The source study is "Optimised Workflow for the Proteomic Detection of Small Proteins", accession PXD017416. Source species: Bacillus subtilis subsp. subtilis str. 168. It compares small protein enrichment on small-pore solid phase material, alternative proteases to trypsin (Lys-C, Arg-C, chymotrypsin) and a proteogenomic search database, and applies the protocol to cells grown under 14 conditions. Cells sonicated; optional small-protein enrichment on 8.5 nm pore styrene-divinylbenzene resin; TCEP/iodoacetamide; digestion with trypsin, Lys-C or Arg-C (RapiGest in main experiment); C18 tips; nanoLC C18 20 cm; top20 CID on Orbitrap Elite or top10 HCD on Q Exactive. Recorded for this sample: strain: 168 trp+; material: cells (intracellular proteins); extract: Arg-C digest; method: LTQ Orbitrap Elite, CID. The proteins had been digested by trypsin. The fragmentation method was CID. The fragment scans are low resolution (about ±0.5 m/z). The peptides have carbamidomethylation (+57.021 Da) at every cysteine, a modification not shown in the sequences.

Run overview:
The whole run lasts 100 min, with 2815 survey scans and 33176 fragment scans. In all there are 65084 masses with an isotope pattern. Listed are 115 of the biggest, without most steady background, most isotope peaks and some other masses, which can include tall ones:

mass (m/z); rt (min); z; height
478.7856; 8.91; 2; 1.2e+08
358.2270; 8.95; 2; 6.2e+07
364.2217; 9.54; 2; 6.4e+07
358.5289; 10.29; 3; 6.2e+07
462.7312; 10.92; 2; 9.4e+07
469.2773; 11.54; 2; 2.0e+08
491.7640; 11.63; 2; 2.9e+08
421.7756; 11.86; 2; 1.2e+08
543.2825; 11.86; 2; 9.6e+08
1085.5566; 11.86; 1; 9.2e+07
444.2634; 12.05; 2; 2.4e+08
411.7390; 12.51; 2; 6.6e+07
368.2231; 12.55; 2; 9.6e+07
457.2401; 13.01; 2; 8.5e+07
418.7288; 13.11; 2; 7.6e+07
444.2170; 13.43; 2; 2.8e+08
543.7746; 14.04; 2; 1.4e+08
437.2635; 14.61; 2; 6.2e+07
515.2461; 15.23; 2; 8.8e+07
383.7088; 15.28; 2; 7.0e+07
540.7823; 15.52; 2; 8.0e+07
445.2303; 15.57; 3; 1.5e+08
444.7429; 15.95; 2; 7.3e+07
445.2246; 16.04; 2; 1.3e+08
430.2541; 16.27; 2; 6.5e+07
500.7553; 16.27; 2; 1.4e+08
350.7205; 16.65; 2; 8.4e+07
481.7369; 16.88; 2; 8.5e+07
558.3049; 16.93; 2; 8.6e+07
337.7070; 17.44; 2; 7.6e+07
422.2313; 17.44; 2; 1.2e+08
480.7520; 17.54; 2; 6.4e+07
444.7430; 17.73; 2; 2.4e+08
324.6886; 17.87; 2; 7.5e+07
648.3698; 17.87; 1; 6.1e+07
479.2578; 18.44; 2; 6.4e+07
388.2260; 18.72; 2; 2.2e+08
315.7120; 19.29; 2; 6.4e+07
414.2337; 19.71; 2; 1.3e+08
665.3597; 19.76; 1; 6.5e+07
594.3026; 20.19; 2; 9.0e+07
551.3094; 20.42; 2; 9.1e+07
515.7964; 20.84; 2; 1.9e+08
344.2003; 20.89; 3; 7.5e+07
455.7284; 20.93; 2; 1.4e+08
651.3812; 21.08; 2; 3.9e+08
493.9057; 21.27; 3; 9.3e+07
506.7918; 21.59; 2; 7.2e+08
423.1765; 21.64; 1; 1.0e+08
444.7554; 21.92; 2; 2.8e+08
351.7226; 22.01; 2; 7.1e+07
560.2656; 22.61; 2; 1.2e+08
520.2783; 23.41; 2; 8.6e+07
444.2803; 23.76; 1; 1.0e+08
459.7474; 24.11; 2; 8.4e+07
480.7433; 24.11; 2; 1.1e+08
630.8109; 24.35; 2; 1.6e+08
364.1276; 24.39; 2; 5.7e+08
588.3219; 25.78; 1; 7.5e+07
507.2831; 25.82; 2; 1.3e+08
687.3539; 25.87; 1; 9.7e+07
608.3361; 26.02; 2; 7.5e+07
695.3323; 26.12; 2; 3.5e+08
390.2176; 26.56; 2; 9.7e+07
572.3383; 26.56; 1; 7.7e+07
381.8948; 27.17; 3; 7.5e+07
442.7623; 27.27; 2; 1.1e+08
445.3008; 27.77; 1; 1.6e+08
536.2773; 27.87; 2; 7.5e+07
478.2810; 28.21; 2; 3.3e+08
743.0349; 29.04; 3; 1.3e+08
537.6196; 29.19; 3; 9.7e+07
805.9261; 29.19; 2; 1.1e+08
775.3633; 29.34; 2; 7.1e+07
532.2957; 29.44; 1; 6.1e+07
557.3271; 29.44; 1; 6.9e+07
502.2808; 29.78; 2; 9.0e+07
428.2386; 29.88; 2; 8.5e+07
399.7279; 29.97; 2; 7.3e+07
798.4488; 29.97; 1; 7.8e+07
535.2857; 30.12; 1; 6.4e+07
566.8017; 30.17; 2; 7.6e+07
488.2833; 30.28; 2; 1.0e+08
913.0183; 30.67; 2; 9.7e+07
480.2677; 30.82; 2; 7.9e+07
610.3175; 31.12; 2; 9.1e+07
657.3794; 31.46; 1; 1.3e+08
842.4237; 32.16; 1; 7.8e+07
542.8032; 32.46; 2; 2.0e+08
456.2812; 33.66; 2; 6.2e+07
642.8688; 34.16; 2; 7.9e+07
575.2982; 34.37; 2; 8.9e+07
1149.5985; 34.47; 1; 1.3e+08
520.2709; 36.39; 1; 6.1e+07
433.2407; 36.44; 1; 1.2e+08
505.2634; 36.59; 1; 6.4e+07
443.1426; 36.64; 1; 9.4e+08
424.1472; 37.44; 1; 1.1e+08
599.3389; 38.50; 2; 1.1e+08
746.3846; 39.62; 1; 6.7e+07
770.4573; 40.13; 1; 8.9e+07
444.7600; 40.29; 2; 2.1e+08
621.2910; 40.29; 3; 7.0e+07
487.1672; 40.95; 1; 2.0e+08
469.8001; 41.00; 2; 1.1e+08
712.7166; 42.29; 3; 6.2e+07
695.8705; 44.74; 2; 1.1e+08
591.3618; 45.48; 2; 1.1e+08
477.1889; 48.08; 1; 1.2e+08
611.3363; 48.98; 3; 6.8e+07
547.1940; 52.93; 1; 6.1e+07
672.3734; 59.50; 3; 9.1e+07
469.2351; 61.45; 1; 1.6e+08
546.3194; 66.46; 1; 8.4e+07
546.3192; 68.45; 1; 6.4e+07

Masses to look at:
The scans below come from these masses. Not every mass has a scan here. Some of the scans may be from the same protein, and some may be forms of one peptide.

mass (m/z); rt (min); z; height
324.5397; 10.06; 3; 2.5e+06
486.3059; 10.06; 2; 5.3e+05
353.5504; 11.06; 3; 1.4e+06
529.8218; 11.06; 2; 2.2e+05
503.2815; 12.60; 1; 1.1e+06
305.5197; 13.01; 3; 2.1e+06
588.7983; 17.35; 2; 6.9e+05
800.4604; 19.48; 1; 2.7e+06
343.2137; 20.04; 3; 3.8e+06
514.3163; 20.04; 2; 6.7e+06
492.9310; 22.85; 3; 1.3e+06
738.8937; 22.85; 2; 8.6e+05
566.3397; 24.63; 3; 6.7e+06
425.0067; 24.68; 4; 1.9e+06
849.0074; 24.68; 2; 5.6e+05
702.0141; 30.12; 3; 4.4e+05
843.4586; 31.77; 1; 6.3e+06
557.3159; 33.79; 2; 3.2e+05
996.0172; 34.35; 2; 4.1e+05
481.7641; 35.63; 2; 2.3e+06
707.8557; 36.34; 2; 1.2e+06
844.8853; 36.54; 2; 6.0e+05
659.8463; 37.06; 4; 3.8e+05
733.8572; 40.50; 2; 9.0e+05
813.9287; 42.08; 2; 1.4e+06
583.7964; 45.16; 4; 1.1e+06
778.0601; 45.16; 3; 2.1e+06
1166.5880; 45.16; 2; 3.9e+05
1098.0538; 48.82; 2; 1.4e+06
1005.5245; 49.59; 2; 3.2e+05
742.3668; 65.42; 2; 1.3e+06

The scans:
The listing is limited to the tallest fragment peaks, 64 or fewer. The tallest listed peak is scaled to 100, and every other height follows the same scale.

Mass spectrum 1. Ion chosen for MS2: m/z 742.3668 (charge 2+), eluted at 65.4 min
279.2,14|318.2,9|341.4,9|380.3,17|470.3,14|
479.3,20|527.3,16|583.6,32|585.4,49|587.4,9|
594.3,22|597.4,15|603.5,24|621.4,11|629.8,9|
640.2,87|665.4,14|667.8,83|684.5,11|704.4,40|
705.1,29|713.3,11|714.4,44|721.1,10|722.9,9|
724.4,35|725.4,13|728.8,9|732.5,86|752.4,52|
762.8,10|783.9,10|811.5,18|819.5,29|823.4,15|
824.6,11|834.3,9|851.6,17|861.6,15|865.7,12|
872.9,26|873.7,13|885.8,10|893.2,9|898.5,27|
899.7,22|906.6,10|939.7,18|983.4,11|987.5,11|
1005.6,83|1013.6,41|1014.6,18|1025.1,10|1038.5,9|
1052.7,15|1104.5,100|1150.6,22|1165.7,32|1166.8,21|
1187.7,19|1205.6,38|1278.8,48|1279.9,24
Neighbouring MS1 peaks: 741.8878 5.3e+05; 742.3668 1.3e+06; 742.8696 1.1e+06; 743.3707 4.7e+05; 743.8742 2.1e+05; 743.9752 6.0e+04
Candidate: FGEPSDVSSVVTFL (99%)
Explained peaks: b11 1104.5 | b7 732.5 | b10 1005.6 | y7 752.4 | b7-H2O 714.4 | b12 1205.6 | b8 819.5 | y11 1150.6 | y4 479.3 | b12-H2O 1187.7 | y3 380.3 | y8 851.6 | y2 279.2 | y6 665.4 | b10-H2O 987.5 | b9 906.6

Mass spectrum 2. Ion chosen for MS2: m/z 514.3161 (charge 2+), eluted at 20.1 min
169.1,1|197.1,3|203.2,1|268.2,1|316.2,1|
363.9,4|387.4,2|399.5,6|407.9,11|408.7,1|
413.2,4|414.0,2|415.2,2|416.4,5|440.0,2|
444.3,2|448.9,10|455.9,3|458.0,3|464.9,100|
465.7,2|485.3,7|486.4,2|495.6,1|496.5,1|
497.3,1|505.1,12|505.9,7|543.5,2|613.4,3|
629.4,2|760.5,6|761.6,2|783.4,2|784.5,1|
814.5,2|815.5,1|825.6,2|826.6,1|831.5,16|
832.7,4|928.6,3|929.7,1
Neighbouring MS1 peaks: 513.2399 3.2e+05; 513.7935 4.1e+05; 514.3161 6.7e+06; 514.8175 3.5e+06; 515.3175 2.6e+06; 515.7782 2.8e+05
Candidate: VPAFKPGKAL (99%)
Explained peaks: y9^2 464.9 | y8 831.5 | parent-H2O^2 505.1 | b9^2 448.9 | y5 485.3 | y7 760.5 | y8^2 416.4 | y8 13C 832.7 | y6 613.4 | y9 928.6 | b2 197.1 | y7 13C 761.6 | b8 825.6 | y5 13C 486.4 | y2 203.2 | y9 13C 929.7 | b8 13C 826.6

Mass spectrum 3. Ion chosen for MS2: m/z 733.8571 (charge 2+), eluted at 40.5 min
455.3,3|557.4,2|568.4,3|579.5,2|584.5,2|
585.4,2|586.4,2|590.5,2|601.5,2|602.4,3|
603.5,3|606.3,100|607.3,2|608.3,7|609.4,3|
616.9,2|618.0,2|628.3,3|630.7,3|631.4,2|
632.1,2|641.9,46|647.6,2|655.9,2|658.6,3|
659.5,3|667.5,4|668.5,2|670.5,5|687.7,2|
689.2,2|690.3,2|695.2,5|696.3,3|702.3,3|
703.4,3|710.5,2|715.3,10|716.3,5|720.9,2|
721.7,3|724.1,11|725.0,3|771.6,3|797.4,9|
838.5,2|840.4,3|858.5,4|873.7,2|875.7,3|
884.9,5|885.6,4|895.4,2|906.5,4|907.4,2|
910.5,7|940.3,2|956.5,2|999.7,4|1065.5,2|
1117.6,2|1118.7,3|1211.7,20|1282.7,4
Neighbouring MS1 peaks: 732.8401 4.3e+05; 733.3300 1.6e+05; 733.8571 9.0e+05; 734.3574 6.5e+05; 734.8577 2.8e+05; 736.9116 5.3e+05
Candidate: AIAPGFISTDMTDK (85%)
Explained peaks: y11^2 606.3 | y12^2 641.9 | y11 1211.7 | y7 797.4 | y8 910.5 | b7 670.5 | y12 1282.7 | b9 858.5 | y5 609.4 | y6 710.5 | b6 557.4

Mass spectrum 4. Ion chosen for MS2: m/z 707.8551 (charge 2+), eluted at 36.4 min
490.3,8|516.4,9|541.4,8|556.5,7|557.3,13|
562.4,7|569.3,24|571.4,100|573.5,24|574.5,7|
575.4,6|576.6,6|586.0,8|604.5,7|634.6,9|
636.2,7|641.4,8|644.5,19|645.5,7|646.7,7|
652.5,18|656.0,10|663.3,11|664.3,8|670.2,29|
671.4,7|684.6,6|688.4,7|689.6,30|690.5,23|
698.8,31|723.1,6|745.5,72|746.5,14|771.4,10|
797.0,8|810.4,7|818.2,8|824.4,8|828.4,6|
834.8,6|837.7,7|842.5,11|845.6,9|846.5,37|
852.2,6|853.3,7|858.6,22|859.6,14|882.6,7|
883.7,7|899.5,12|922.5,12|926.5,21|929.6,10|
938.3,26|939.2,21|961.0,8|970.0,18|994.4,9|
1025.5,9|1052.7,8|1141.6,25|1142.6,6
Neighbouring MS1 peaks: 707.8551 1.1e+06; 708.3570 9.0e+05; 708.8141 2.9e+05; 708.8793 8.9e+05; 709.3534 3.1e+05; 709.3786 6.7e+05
Candidate: GSEPDAITAGDIIR (99%)
Explained peaks: y11^2 571.4 | y7 745.5 | parent-H2O^2 698.8 | b7 670.2 | y11 1141.6 | y5 573.5 | y8 858.6 | y6 644.5 | y7 13C 746.5 | y8 13C 859.6 | b6 557.3 | b10 899.5 | b9 842.5 | y9 929.6 | b8 771.4 | y4 516.4 | b9-H2O 824.4 | y5-NH3 556.5 | y6 13C 645.5 | y5 13C 574.5 | b7 13C 671.4 | y11 13C 1142.6

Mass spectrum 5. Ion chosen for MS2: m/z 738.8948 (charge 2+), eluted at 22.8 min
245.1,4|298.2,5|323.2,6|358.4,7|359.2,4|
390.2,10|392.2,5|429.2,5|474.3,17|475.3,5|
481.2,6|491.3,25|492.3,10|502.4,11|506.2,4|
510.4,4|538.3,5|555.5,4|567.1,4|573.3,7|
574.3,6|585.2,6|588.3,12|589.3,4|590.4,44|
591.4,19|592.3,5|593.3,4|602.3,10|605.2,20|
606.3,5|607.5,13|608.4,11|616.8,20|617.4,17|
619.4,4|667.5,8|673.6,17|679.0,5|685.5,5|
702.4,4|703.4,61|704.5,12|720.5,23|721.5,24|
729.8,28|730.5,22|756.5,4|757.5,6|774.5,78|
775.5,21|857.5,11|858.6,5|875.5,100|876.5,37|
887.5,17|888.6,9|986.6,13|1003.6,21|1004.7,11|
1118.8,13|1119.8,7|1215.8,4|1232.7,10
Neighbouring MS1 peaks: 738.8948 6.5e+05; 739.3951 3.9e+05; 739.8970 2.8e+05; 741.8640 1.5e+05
Candidate: MLNDKTAIVTGASR (99%)
Explained peaks: y9 875.5 | y8 774.5 | y7 or b6 703.4 | y6 590.4 | y9 13C 876.5 | parent-H2O^2 729.8 | y5 491.3 | y8 13C 775.5 | y10 1003.6 | y12^2 616.8 | y6 13C 591.4 | b8 887.5 | b4 474.3 | y13^2 673.6 | y11 1118.8 | b9 986.6 | y10^2 502.4 | y10 13C 1004.7 | y9-H2O 857.5 | y5 13C 492.3 | y12 1232.7 | b5 602.3 | y4 390.2 | b8 13C 888.6 | y6-NH3 573.3 | y11 13C 1119.8 | b5-NH3 585.2 | y9-H2O 13C 858.6 | b4 13C 475.3

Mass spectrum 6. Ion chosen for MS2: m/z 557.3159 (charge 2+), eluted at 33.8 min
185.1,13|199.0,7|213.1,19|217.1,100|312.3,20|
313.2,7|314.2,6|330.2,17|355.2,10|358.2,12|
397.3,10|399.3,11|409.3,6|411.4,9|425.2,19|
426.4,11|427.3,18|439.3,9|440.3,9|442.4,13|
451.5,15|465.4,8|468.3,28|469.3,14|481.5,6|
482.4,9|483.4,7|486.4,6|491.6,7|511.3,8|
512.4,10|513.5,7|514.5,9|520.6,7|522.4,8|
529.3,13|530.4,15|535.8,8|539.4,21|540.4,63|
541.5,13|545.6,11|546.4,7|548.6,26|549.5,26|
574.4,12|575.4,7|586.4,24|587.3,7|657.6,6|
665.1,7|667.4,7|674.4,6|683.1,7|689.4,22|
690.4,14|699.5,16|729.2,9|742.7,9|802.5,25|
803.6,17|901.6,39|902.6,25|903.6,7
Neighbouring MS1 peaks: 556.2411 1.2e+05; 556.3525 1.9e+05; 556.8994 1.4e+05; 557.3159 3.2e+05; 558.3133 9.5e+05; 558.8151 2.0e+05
Candidate: unidentified

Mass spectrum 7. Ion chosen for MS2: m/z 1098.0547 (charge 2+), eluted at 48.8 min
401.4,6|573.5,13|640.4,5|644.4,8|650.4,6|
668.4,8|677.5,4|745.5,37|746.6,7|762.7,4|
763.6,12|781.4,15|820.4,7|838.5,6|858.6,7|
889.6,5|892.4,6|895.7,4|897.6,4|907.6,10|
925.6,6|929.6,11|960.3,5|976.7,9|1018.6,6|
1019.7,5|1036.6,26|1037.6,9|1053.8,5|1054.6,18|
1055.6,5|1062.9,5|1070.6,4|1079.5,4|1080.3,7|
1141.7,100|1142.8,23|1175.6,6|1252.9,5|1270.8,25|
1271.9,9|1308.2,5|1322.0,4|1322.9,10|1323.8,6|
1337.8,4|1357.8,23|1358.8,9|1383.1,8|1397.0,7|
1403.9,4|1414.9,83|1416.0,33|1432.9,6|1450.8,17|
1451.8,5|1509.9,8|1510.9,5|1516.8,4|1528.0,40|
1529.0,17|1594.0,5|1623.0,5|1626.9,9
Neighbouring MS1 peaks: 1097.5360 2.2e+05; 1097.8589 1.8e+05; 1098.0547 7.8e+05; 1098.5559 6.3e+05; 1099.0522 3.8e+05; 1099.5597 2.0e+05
Compared with scan 4, this peptide measures about 780.40 Da heavier. The peaks in common include that scan's y5, y6, y7, y8, y9 and y11. Shifted by that mass: scan 4's b6 to 1337.8 (b14 here), b7 to 1450.8 (b15 here).
Candidate: GAYGGYVLGSEPDAITAGDIIR (99%)
Explained peaks: y11 1141.7 | y14 1414.9 | y15 1528.0 | y7 745.5 | y14 13C 1416.0 | b11-H2O 1036.6 | y12 1270.8 | y13 1357.8 | y11 13C 1142.8 | b11 1054.6 | y15 13C 1529.0 | b15 1450.8 | b8 781.4 | y5 573.5 | b8-H2O 763.6 | y9 929.6 | b10-H2O 907.6 | y13 13C 1358.8 | y16 1626.9 | y12 13C 1271.9 | b11-H2O 13C 1037.6 | b7 668.4 | y15-H2O 1509.9 | y6 644.4 | b9-H2O 820.4 | y8 858.6 | y7 13C 746.6 | b7-H2O 650.4 | b15-H2O 1432.9 | b10 925.6 | y3 401.4 | b9 838.5 | a7 640.4 | b15 13C 1451.8 | b11 13C 1055.6 | a10 897.6 | b14 1337.8 | y17^2 895.7

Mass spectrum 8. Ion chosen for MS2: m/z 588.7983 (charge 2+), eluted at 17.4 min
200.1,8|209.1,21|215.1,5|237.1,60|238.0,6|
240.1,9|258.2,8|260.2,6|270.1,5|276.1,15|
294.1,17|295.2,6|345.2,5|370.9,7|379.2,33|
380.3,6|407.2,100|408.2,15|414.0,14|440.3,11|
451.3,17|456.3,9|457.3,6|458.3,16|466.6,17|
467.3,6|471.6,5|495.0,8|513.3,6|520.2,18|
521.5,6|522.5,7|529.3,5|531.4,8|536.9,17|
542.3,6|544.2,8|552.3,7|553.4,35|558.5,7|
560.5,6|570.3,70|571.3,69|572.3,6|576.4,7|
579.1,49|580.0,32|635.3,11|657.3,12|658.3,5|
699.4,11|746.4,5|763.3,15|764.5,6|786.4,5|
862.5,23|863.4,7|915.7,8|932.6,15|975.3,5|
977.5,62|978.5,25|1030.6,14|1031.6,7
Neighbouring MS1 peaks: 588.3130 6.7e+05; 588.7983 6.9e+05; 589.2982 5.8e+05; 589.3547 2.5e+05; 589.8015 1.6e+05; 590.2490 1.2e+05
Candidate: AKDVQDEMLK (99%)
Explained peaks: y8 977.5 | y9^2 553.4 | y8 13C 978.5 | y7 862.5 | y4 520.2 | y6 763.3 | b9 1030.6 | b6 657.3 | y5 635.3 | b2 200.1 | b9 13C 1031.6 | y7 13C 863.4 | b5 542.3 | y6 13C 764.5 | y2 260.2 | b7 786.4 | b6 13C 658.3

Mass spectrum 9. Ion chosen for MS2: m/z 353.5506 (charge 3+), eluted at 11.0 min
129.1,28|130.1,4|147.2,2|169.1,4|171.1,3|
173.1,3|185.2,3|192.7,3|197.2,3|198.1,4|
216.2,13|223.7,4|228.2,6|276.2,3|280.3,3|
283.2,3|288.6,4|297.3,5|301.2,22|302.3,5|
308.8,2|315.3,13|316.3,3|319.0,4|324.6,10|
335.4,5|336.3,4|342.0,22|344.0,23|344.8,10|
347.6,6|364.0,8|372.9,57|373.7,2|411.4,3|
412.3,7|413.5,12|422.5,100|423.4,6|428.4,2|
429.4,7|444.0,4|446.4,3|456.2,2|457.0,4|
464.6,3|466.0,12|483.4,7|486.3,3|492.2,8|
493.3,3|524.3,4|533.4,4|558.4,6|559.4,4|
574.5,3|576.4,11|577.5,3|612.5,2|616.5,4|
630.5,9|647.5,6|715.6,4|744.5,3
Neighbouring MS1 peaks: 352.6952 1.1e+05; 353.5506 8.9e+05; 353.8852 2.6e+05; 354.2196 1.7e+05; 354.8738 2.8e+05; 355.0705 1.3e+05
Candidate: SKVPAFKPGK (99%)
Explained peaks: y8^2 422.5 | y7^2 372.9 | y1-H2O 129.1 | y3 301.2 | b2 216.2 | b3 315.3 | y5 576.4 | y9^3 or y6^2 324.6 | b6 630.5 | b5 483.4 | y4 429.4 | y6 647.5 | b3-H2O 297.3 | y7 744.5 | y3-H2O 283.2 | y4-H2O 411.4 | y5 13C 577.5 | y1 147.2

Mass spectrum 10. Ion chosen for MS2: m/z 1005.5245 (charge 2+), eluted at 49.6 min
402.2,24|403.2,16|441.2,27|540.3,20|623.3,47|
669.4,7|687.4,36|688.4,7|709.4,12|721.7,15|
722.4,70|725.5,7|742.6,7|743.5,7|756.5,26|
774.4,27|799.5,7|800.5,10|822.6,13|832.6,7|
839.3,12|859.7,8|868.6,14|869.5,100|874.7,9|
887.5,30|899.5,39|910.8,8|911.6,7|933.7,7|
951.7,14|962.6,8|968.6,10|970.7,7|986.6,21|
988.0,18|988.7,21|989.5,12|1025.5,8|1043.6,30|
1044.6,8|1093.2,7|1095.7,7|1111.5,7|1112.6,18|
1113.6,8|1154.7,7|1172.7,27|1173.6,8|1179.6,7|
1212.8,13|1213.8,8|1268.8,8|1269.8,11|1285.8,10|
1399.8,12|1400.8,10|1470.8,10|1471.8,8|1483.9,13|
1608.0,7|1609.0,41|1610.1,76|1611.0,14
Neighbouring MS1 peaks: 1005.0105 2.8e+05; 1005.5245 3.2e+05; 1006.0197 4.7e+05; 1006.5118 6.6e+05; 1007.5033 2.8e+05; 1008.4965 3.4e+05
Candidate: unidentified

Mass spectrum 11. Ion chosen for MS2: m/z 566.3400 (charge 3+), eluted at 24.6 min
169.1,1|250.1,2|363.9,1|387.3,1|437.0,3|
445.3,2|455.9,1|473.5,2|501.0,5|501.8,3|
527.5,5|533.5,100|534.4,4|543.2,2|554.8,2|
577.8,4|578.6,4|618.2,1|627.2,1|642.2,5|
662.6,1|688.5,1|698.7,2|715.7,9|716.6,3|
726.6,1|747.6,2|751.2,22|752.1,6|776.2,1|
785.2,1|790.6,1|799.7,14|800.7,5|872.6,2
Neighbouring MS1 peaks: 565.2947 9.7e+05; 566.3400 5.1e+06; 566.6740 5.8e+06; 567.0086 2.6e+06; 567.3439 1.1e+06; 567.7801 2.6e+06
Relative to scan 2, the neutral mass is about 669.38 Da heavier. Shifted by that mass, divided by the ion's charge: scan 2's y2 to 872.6 (y9 here), y8^2 to 751.2 (y15^2 here), y9^2 to 799.7 (y16^2 here).
Candidate: VPAFKPGKALKDAVAGK (99%)
Explained peaks: y16^3 533.5 | y15^2 751.2 | y16^2 799.7 | y14^2 715.7 | y13^2 642.2 | y12^2 577.8 | y9^2 437.0 | b15^2 747.6 | y5 445.3 | y9 872.6

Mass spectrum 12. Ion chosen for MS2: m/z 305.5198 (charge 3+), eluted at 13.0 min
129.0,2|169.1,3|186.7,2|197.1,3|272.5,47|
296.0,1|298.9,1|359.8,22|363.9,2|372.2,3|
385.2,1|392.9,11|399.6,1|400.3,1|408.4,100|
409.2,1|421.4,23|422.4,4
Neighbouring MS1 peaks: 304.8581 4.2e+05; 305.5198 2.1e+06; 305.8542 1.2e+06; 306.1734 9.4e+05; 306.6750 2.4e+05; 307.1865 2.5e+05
Against scan 2, this peptide measures about 113.08 Da lighter. The peaks in common include scan 2's b2. Shifted by that mass, divided by the ion's charge: that scan's y5 to 372.2 (y4 here), y8^2 to 359.8 (y7^2 here), y9^2 to 408.4 (y8^2 here).
Candidate: VPAFKPGKA (70%)
Explained peaks: y8^2 408.4 | b5^2 or y8^3 272.5 | y7^2 359.8 | b2 197.1 | y4 372.2 | a2 169.1 | y4^2 186.7

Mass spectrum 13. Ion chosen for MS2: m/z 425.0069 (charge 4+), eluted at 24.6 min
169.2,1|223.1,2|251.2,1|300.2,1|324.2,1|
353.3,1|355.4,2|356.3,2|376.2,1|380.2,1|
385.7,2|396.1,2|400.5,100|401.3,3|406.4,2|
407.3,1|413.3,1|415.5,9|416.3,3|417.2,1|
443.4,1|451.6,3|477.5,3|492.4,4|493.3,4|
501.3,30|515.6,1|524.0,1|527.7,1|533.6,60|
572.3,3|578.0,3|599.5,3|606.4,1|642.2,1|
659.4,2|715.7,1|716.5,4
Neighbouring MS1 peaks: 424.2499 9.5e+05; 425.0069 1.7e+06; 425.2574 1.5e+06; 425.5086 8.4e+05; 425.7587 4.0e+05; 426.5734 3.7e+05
Candidate: VPAFKPGKALKDAVAGK (99%)
Explained peaks: y16^3 533.6 | y10^2 or y15^3 501.3 | b4 415.5 | y12^2 578.0 | b4 13C 416.3 | y14^3 477.5

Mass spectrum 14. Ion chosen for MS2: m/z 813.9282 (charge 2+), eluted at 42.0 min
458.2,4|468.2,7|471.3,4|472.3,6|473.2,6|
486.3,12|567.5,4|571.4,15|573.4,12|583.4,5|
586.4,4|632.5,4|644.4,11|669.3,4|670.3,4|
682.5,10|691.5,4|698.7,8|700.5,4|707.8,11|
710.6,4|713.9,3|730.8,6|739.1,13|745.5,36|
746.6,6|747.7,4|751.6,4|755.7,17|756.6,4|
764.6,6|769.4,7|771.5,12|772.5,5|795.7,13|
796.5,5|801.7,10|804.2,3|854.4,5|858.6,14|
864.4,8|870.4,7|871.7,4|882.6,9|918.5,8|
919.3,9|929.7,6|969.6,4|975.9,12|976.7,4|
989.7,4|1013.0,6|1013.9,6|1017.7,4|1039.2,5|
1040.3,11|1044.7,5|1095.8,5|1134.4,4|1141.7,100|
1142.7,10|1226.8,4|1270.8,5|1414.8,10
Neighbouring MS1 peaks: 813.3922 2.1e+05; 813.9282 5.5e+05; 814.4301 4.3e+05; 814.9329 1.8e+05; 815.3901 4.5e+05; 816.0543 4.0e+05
Relative to scan 4, this peptide measures about 212.15 Da heavier. Shared peaks include that scan's y5, y6, y7, y8, y9, y11 and y11^2. Moved by the same mass: scan 4's b6 to 769.4 (b8 here), b7 to 882.6 (b9 here).
Candidate: VLGSEPDAITAGDIIR (90%)
Explained peaks: y11 1141.7 | y7 745.5 | y11^2 571.4 | y8 858.6 | y5 573.4 | b5 486.3 | y6 644.4 | y11 13C 1142.7 | y14 1414.8 | b9 882.6 | b5-H2O 468.2 | b8 769.4 | y9 929.7 | y7 13C 746.6 | y15^2 764.6 | y12 1270.8 | b6 583.4 | y10 1044.7 | a5 458.2 | b13 1226.8

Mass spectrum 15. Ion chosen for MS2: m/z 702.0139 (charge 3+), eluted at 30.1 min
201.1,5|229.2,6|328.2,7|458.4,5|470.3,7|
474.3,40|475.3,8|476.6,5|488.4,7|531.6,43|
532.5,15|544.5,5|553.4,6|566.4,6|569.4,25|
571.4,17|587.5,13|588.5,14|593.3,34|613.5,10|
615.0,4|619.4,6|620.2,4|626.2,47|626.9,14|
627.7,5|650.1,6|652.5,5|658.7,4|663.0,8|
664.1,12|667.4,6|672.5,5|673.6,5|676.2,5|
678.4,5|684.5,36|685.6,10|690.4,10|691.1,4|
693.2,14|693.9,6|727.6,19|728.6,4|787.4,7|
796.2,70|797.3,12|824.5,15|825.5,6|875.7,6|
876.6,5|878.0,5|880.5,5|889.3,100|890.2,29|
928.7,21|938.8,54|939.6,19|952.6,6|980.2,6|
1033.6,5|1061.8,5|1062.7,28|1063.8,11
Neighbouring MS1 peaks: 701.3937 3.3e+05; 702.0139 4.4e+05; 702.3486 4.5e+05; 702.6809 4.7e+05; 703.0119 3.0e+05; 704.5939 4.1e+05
Candidate: DIVWHEASITKEEYQQK (99%)
Explained peaks: y14^2 889.3 | y13^2 796.2 | y15^2 938.8 | y15^3 626.2 | y14^3 593.3 | y12^2 727.6 | y6 824.5 | y16^3 664.1 | y11^2 663.0 | b3 328.2 | y6 13C 825.5 | y4 566.4 | y7 952.6 | b2 229.2 | a2 201.1 | y5-NH3 678.4

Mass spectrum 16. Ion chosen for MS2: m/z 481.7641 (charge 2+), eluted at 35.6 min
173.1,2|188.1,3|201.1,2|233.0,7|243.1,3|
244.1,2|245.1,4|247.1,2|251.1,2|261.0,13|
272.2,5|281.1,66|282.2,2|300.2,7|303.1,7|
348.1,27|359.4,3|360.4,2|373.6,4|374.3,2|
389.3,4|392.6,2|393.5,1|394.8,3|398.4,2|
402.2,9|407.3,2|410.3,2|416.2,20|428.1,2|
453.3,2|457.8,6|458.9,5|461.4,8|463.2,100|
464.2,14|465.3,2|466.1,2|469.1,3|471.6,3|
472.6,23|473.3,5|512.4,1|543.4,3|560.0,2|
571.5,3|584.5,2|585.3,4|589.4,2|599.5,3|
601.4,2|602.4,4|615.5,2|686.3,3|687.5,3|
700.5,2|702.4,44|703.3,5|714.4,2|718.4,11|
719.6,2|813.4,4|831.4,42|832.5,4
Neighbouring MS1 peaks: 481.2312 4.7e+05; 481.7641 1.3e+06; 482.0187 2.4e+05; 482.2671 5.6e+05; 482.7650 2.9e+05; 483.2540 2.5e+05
Candidate: MESKIEIL (95%)
Explained peaks: y6 702.4 | y7 831.4 | b3 348.1 | parent-H2O^2 472.6 | y7^2 or b7^2 416.2 | b2 261.0 | b6 718.4 | a2 233.0 | y6 13C 703.3 | y7 13C 832.5 | y2 245.1 | b2-H2O 243.1 | b5 589.4 | y3 374.3 | y5 615.5 | b6 13C 719.6

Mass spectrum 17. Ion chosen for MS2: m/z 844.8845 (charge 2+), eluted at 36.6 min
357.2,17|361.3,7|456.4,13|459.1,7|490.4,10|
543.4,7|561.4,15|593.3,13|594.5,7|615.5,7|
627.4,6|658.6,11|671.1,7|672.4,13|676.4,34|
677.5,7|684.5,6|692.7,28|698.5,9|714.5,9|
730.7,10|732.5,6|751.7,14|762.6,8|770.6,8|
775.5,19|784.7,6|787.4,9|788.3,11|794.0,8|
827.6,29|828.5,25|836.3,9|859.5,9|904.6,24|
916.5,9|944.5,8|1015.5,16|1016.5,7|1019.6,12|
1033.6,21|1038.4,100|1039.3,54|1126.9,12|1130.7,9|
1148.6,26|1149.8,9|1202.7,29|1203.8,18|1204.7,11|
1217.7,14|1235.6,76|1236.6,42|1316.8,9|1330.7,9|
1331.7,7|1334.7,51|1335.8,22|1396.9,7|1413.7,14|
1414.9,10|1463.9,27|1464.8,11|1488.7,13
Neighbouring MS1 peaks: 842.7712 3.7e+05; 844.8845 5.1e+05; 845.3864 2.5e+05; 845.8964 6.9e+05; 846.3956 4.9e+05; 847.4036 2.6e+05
Candidate: ADVSNPEDVQNMIKE (30%)
Explained peaks: b10-NH3 1038.4 | b10-NH3 13C 1039.3 | y10 1202.7 | y10 13C 1203.8 | b13 1413.7 | b13 13C 1414.9 | y11 1316.8 | parent-H2O^2 836.3 | y6 762.6 | b13-NH3 1396.9 | a5 459.1

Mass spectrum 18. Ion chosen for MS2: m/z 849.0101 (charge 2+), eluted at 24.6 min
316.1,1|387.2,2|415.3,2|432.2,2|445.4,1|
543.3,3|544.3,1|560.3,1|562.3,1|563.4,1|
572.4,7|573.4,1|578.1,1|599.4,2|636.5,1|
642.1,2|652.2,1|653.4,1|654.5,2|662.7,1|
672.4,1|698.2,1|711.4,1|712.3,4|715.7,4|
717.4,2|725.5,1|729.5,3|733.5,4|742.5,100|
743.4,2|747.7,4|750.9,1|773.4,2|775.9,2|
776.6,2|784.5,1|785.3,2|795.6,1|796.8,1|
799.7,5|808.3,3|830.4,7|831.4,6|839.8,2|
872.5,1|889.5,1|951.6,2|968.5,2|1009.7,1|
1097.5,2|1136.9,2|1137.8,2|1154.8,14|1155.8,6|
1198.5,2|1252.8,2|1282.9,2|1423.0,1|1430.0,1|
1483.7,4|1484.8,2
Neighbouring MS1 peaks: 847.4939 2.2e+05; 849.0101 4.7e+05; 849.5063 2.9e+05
The same neutral mass as scan 11, in a different charge state and at about the same time. Recurring here: that scan's b15^2, y14^2 and y16^2.
Candidate: VPAFKPGKALKDAVAGK (99%)
Explained peaks: y12 1154.8 | y12 13C 1155.8 | y16^2 799.7 | b15^2 747.7 | y14^2 715.7 | b8-NH3 808.3 | b16^2 775.9 | b4 415.3

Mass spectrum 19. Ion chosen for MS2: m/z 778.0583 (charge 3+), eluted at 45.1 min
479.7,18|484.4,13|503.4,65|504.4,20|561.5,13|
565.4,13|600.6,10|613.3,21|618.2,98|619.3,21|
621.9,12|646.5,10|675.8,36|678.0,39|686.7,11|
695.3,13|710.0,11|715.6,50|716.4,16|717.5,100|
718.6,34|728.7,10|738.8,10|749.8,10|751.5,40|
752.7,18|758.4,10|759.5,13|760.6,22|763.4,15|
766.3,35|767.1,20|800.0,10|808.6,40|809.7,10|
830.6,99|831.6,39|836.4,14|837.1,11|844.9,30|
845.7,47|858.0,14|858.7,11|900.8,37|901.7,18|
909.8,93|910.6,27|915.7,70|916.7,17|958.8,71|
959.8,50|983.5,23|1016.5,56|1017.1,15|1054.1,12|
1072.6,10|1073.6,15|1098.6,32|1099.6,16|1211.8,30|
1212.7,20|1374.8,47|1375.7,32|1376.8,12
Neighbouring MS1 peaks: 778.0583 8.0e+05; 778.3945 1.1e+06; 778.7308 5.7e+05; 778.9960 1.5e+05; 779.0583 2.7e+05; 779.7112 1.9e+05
Candidate: STINVEHSDDLYKIVDTLNR (99%)
Explained peaks: y6 717.5 | y7 830.6 | y10^2 618.2 | y15^2 909.8 | y8 958.8 | b16^2 915.7 | y4 503.4 | y17^2 1016.5 | y8 13C 959.8 | y18^3 715.6 | b12 1374.8 | b14^2 808.6 | y17^3 678.0 | y7 13C 831.6 | y11^2 675.8 | y6 13C 718.6 | b12 13C 1375.7 | b10 1098.6 | y14^2 844.9 | b11 1211.8 | b9 983.5 | b11 13C 1212.7 | y4 13C 504.4 | b10 13C 1099.6 | b7-H2O 763.4 | b15^2 858.0 | y9^2 561.5 | y18^2 1072.6

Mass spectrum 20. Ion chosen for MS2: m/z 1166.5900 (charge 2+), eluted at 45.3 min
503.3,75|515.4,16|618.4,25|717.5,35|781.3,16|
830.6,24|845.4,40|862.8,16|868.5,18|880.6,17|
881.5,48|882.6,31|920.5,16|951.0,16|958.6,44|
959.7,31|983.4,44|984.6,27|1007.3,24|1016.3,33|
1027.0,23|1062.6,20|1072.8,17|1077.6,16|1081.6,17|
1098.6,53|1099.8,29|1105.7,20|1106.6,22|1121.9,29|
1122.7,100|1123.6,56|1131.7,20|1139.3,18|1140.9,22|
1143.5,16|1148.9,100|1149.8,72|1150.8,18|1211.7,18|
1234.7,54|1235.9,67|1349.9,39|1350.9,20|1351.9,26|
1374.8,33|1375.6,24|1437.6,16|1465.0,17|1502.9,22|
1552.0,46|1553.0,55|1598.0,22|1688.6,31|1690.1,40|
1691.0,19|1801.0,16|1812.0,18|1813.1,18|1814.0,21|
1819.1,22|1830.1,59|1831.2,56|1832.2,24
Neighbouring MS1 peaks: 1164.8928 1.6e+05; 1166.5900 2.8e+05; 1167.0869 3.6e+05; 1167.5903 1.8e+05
Same neutral mass as scan 19, in a different charge state and at about the same time. The peaks in common include scan 19's b12, y4, y6, y7, y8, y14^2, y17^2 and y18^2.
Candidate: STINVEHSDDLYKIVDTLNR (99%)
Explained peaks: y4 503.3 | b16 1830.1 | b16 13C 1831.2 | y13 13C 1553.0 | y10 1234.7 | b10 1098.6 | y13 1552.0 | b9 983.4 | y8 958.6 | y14^2 845.4 | y11 1349.9 | y6 717.5 | y17^2 1016.3 | b12 1374.8 | y8 13C 959.7 | b10 13C 1099.8 | y9 1121.9 | y5 618.4 | b12 13C 1375.6 | y7 830.6 | y17-H2O^2 1007.3 | b13 1502.9 | b14-H2O 1598.0 | y11 13C 1350.9 | b16-H2O 13C 1813.1 | b16-H2O 1812.0 | b8 868.5 | b11 1211.7 | y18^2 1072.8 | y12 1465.0 | b10-NH3 1081.6 | y15-NH3 1801.0 | b5 515.4 | b7 781.3

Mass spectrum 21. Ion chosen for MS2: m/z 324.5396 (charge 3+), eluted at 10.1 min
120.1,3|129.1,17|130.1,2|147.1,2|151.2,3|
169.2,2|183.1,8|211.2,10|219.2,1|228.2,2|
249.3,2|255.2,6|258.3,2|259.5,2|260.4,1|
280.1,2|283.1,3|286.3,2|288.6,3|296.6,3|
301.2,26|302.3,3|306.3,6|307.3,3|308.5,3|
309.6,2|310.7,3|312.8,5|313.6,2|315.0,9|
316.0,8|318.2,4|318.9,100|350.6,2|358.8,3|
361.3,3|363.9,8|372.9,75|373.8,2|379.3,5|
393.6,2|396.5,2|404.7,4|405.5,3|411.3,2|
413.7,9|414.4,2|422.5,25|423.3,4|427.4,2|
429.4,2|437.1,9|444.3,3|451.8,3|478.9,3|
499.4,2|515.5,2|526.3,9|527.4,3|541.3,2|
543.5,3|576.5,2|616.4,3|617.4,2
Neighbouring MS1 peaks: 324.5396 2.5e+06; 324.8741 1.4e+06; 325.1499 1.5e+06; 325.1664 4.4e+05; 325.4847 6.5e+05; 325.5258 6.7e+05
Relative to scan 9, the neutral mass is about 87.03 Da lighter. Recurring here: scan 9's y1, y3, y4, y7^2 and y8^2. Shifted by that mass: scan 9's b3 to 228.2 (b2 here).
Candidate: KVPAFKPGK (99%)
Explained peaks: parent-H2O^3 318.9 | y7^2 372.9 | y3 301.2 | y8^2 422.5 | y1-H2O 129.1 | b2-NH3 211.2 | b5-NH3 526.3 | b8^2 or y8-NH3^2 413.7 | b5-NH3 13C 527.4 | immonium F 120.1 | y4 429.4 | y1 147.1 | b2 228.2

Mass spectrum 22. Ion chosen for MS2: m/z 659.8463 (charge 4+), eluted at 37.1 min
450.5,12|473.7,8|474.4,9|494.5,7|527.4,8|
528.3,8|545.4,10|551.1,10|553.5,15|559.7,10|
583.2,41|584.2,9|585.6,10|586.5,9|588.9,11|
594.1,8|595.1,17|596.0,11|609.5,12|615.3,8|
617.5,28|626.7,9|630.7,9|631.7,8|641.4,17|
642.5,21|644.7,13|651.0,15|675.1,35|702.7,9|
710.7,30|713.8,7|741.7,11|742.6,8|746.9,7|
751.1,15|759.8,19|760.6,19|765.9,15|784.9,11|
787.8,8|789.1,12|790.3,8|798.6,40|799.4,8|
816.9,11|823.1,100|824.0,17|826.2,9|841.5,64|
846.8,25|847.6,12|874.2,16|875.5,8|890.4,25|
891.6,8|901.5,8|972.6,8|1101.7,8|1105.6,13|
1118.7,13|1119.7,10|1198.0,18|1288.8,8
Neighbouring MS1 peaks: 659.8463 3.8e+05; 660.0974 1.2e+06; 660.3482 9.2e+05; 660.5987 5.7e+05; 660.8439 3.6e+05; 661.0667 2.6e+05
Candidate: VASEEKVFPMVAPGKGLHEMVGVKP (90%)
Explained peaks: y23^3 823.1 | b24^3 841.5 | y17^3 583.2 | b23^3 798.6 | y13^2 675.1 | y14^2 710.7 | y24^3 846.8 | y17^2 874.2 | b22^3 765.9 | y21^3 or y15-H2O^2 751.1 | b6 644.7 | b10 1118.7 | b11^2 609.5 | y16^3 or b10-H2O^2 551.1 | b10 13C 1119.7 | y12^2 or b6-H2O 626.7 | y6 630.7 | b12 1288.8 | b10-NH3 1101.7 | b9^2 494.5

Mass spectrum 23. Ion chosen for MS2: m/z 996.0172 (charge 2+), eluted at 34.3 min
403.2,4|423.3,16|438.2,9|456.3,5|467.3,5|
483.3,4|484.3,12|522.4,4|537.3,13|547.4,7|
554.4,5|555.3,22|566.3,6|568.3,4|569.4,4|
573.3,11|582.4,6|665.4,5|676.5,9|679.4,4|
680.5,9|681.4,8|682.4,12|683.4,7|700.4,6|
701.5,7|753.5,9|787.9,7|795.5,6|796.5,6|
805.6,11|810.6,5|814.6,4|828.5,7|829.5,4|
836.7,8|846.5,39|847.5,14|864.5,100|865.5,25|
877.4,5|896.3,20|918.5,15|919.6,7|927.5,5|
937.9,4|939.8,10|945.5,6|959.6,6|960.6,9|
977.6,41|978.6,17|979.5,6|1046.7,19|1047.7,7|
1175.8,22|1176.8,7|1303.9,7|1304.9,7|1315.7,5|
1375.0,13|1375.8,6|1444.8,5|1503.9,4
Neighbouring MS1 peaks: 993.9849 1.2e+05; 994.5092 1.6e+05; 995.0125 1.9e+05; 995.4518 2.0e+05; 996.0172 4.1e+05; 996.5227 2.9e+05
Candidate: ISSEAEAKEKLEEALTSR (99%)
Explained peaks: y10 1175.8 | y16^2 896.3 | y9 1046.7 | y8 918.5 | b10^2 537.3 | y12 1375.0 | y7 805.6 | y17^2 939.8 | y6 676.5 | y5 547.4 | y9 13C 1047.7 | y8 13C 919.6 | y11 1303.9 | y10 13C 1176.8 | b9 945.5 | y12 13C 1375.8 | b9-H2O 927.5 | b12 1315.7 | b13 1444.8 | y13 1503.9

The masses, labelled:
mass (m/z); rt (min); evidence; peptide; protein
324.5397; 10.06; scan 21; KVPAFKPGK; hbs
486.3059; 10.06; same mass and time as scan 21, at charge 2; KVPAFKPGK; hbs
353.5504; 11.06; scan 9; SKVPAFKPGK; hbs
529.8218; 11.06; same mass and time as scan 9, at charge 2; SKVPAFKPGK; hbs
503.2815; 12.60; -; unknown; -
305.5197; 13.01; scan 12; VPAFKPGKA (uncertain); hbs, if the peptide is right
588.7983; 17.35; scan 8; AKDVQDEMLK; fabG
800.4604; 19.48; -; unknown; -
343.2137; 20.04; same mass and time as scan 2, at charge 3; VPAFKPGKAL; hbs
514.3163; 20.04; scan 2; VPAFKPGKAL; hbs
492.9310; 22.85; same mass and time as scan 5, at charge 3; MLNDKTAIVTGASR; fabG
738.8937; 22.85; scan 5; MLNDKTAIVTGASR; fabG
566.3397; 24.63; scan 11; VPAFKPGKALKDAVAGK; hbs
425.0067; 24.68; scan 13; VPAFKPGKALKDAVAGK; hbs
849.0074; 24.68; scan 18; VPAFKPGKALKDAVAGK; hbs
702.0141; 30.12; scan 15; DIVWHEASITKEEYQQK; cysC
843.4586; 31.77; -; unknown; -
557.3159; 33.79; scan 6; unknown; -
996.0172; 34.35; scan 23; ISSEAEAKEKLEEALTSR; ilvB
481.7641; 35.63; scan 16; MESKIEIL; ypmA
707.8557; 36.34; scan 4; GSEPDAITAGDIIR; cymR
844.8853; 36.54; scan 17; ADVSNPEDVQNMIKE (only a guess); fabG, if the peptide is right
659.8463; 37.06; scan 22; VASEEKVFPMVAPGKGLHEMVGVKP; ilvB
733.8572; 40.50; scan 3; AIAPGFISTDMTDK; fabG
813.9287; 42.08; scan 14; VLGSEPDAITAGDIIR; cymR
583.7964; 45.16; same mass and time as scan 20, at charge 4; STINVEHSDDLYKIVDTLNR; ypmA
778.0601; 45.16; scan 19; STINVEHSDDLYKIVDTLNR; ypmA
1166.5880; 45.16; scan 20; STINVEHSDDLYKIVDTLNR; ypmA
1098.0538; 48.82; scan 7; GAYGGYVLGSEPDAITAGDIIR; cymR
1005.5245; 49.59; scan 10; unknown; -
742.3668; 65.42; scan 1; FGEPSDVSSVVTFL; fabG

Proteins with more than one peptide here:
- Scans 1, 3, 5 and 8: 4 peptides of 3-oxoacyl-[acyl-carrier-protein] reductase FabG (fabG, P51831). These scans cover residues 1-14, 181-194, 196-205 and 212-225 of its 246 residues. Scan 17 may belong here too.
- Scans 2, 9, 11, 13, 18 and 21: 4 peptides of DNA-binding protein HU 1 (hbs, P08821). These scans cover residues 74-92 of its 92 residues. Scan 12 may belong here too.
- Scans 4, 7 and 14: 3 peptides of HTH-type transcriptional regulator CymR (cymR, O34527). These scans cover residues 60-81 of its 138 residues.
- Scans 16, 19 and 20: 2 peptides of Uncharacterized protein YpmA (ypmA, P54395). These scans cover residues 1-28 of its 56 residues.
- Scans 22 and 23: 2 peptides of Acetolactate synthase large subunit (ilvB, P37251). These scans cover residues 524-541 and 550-574 of its 574 residues.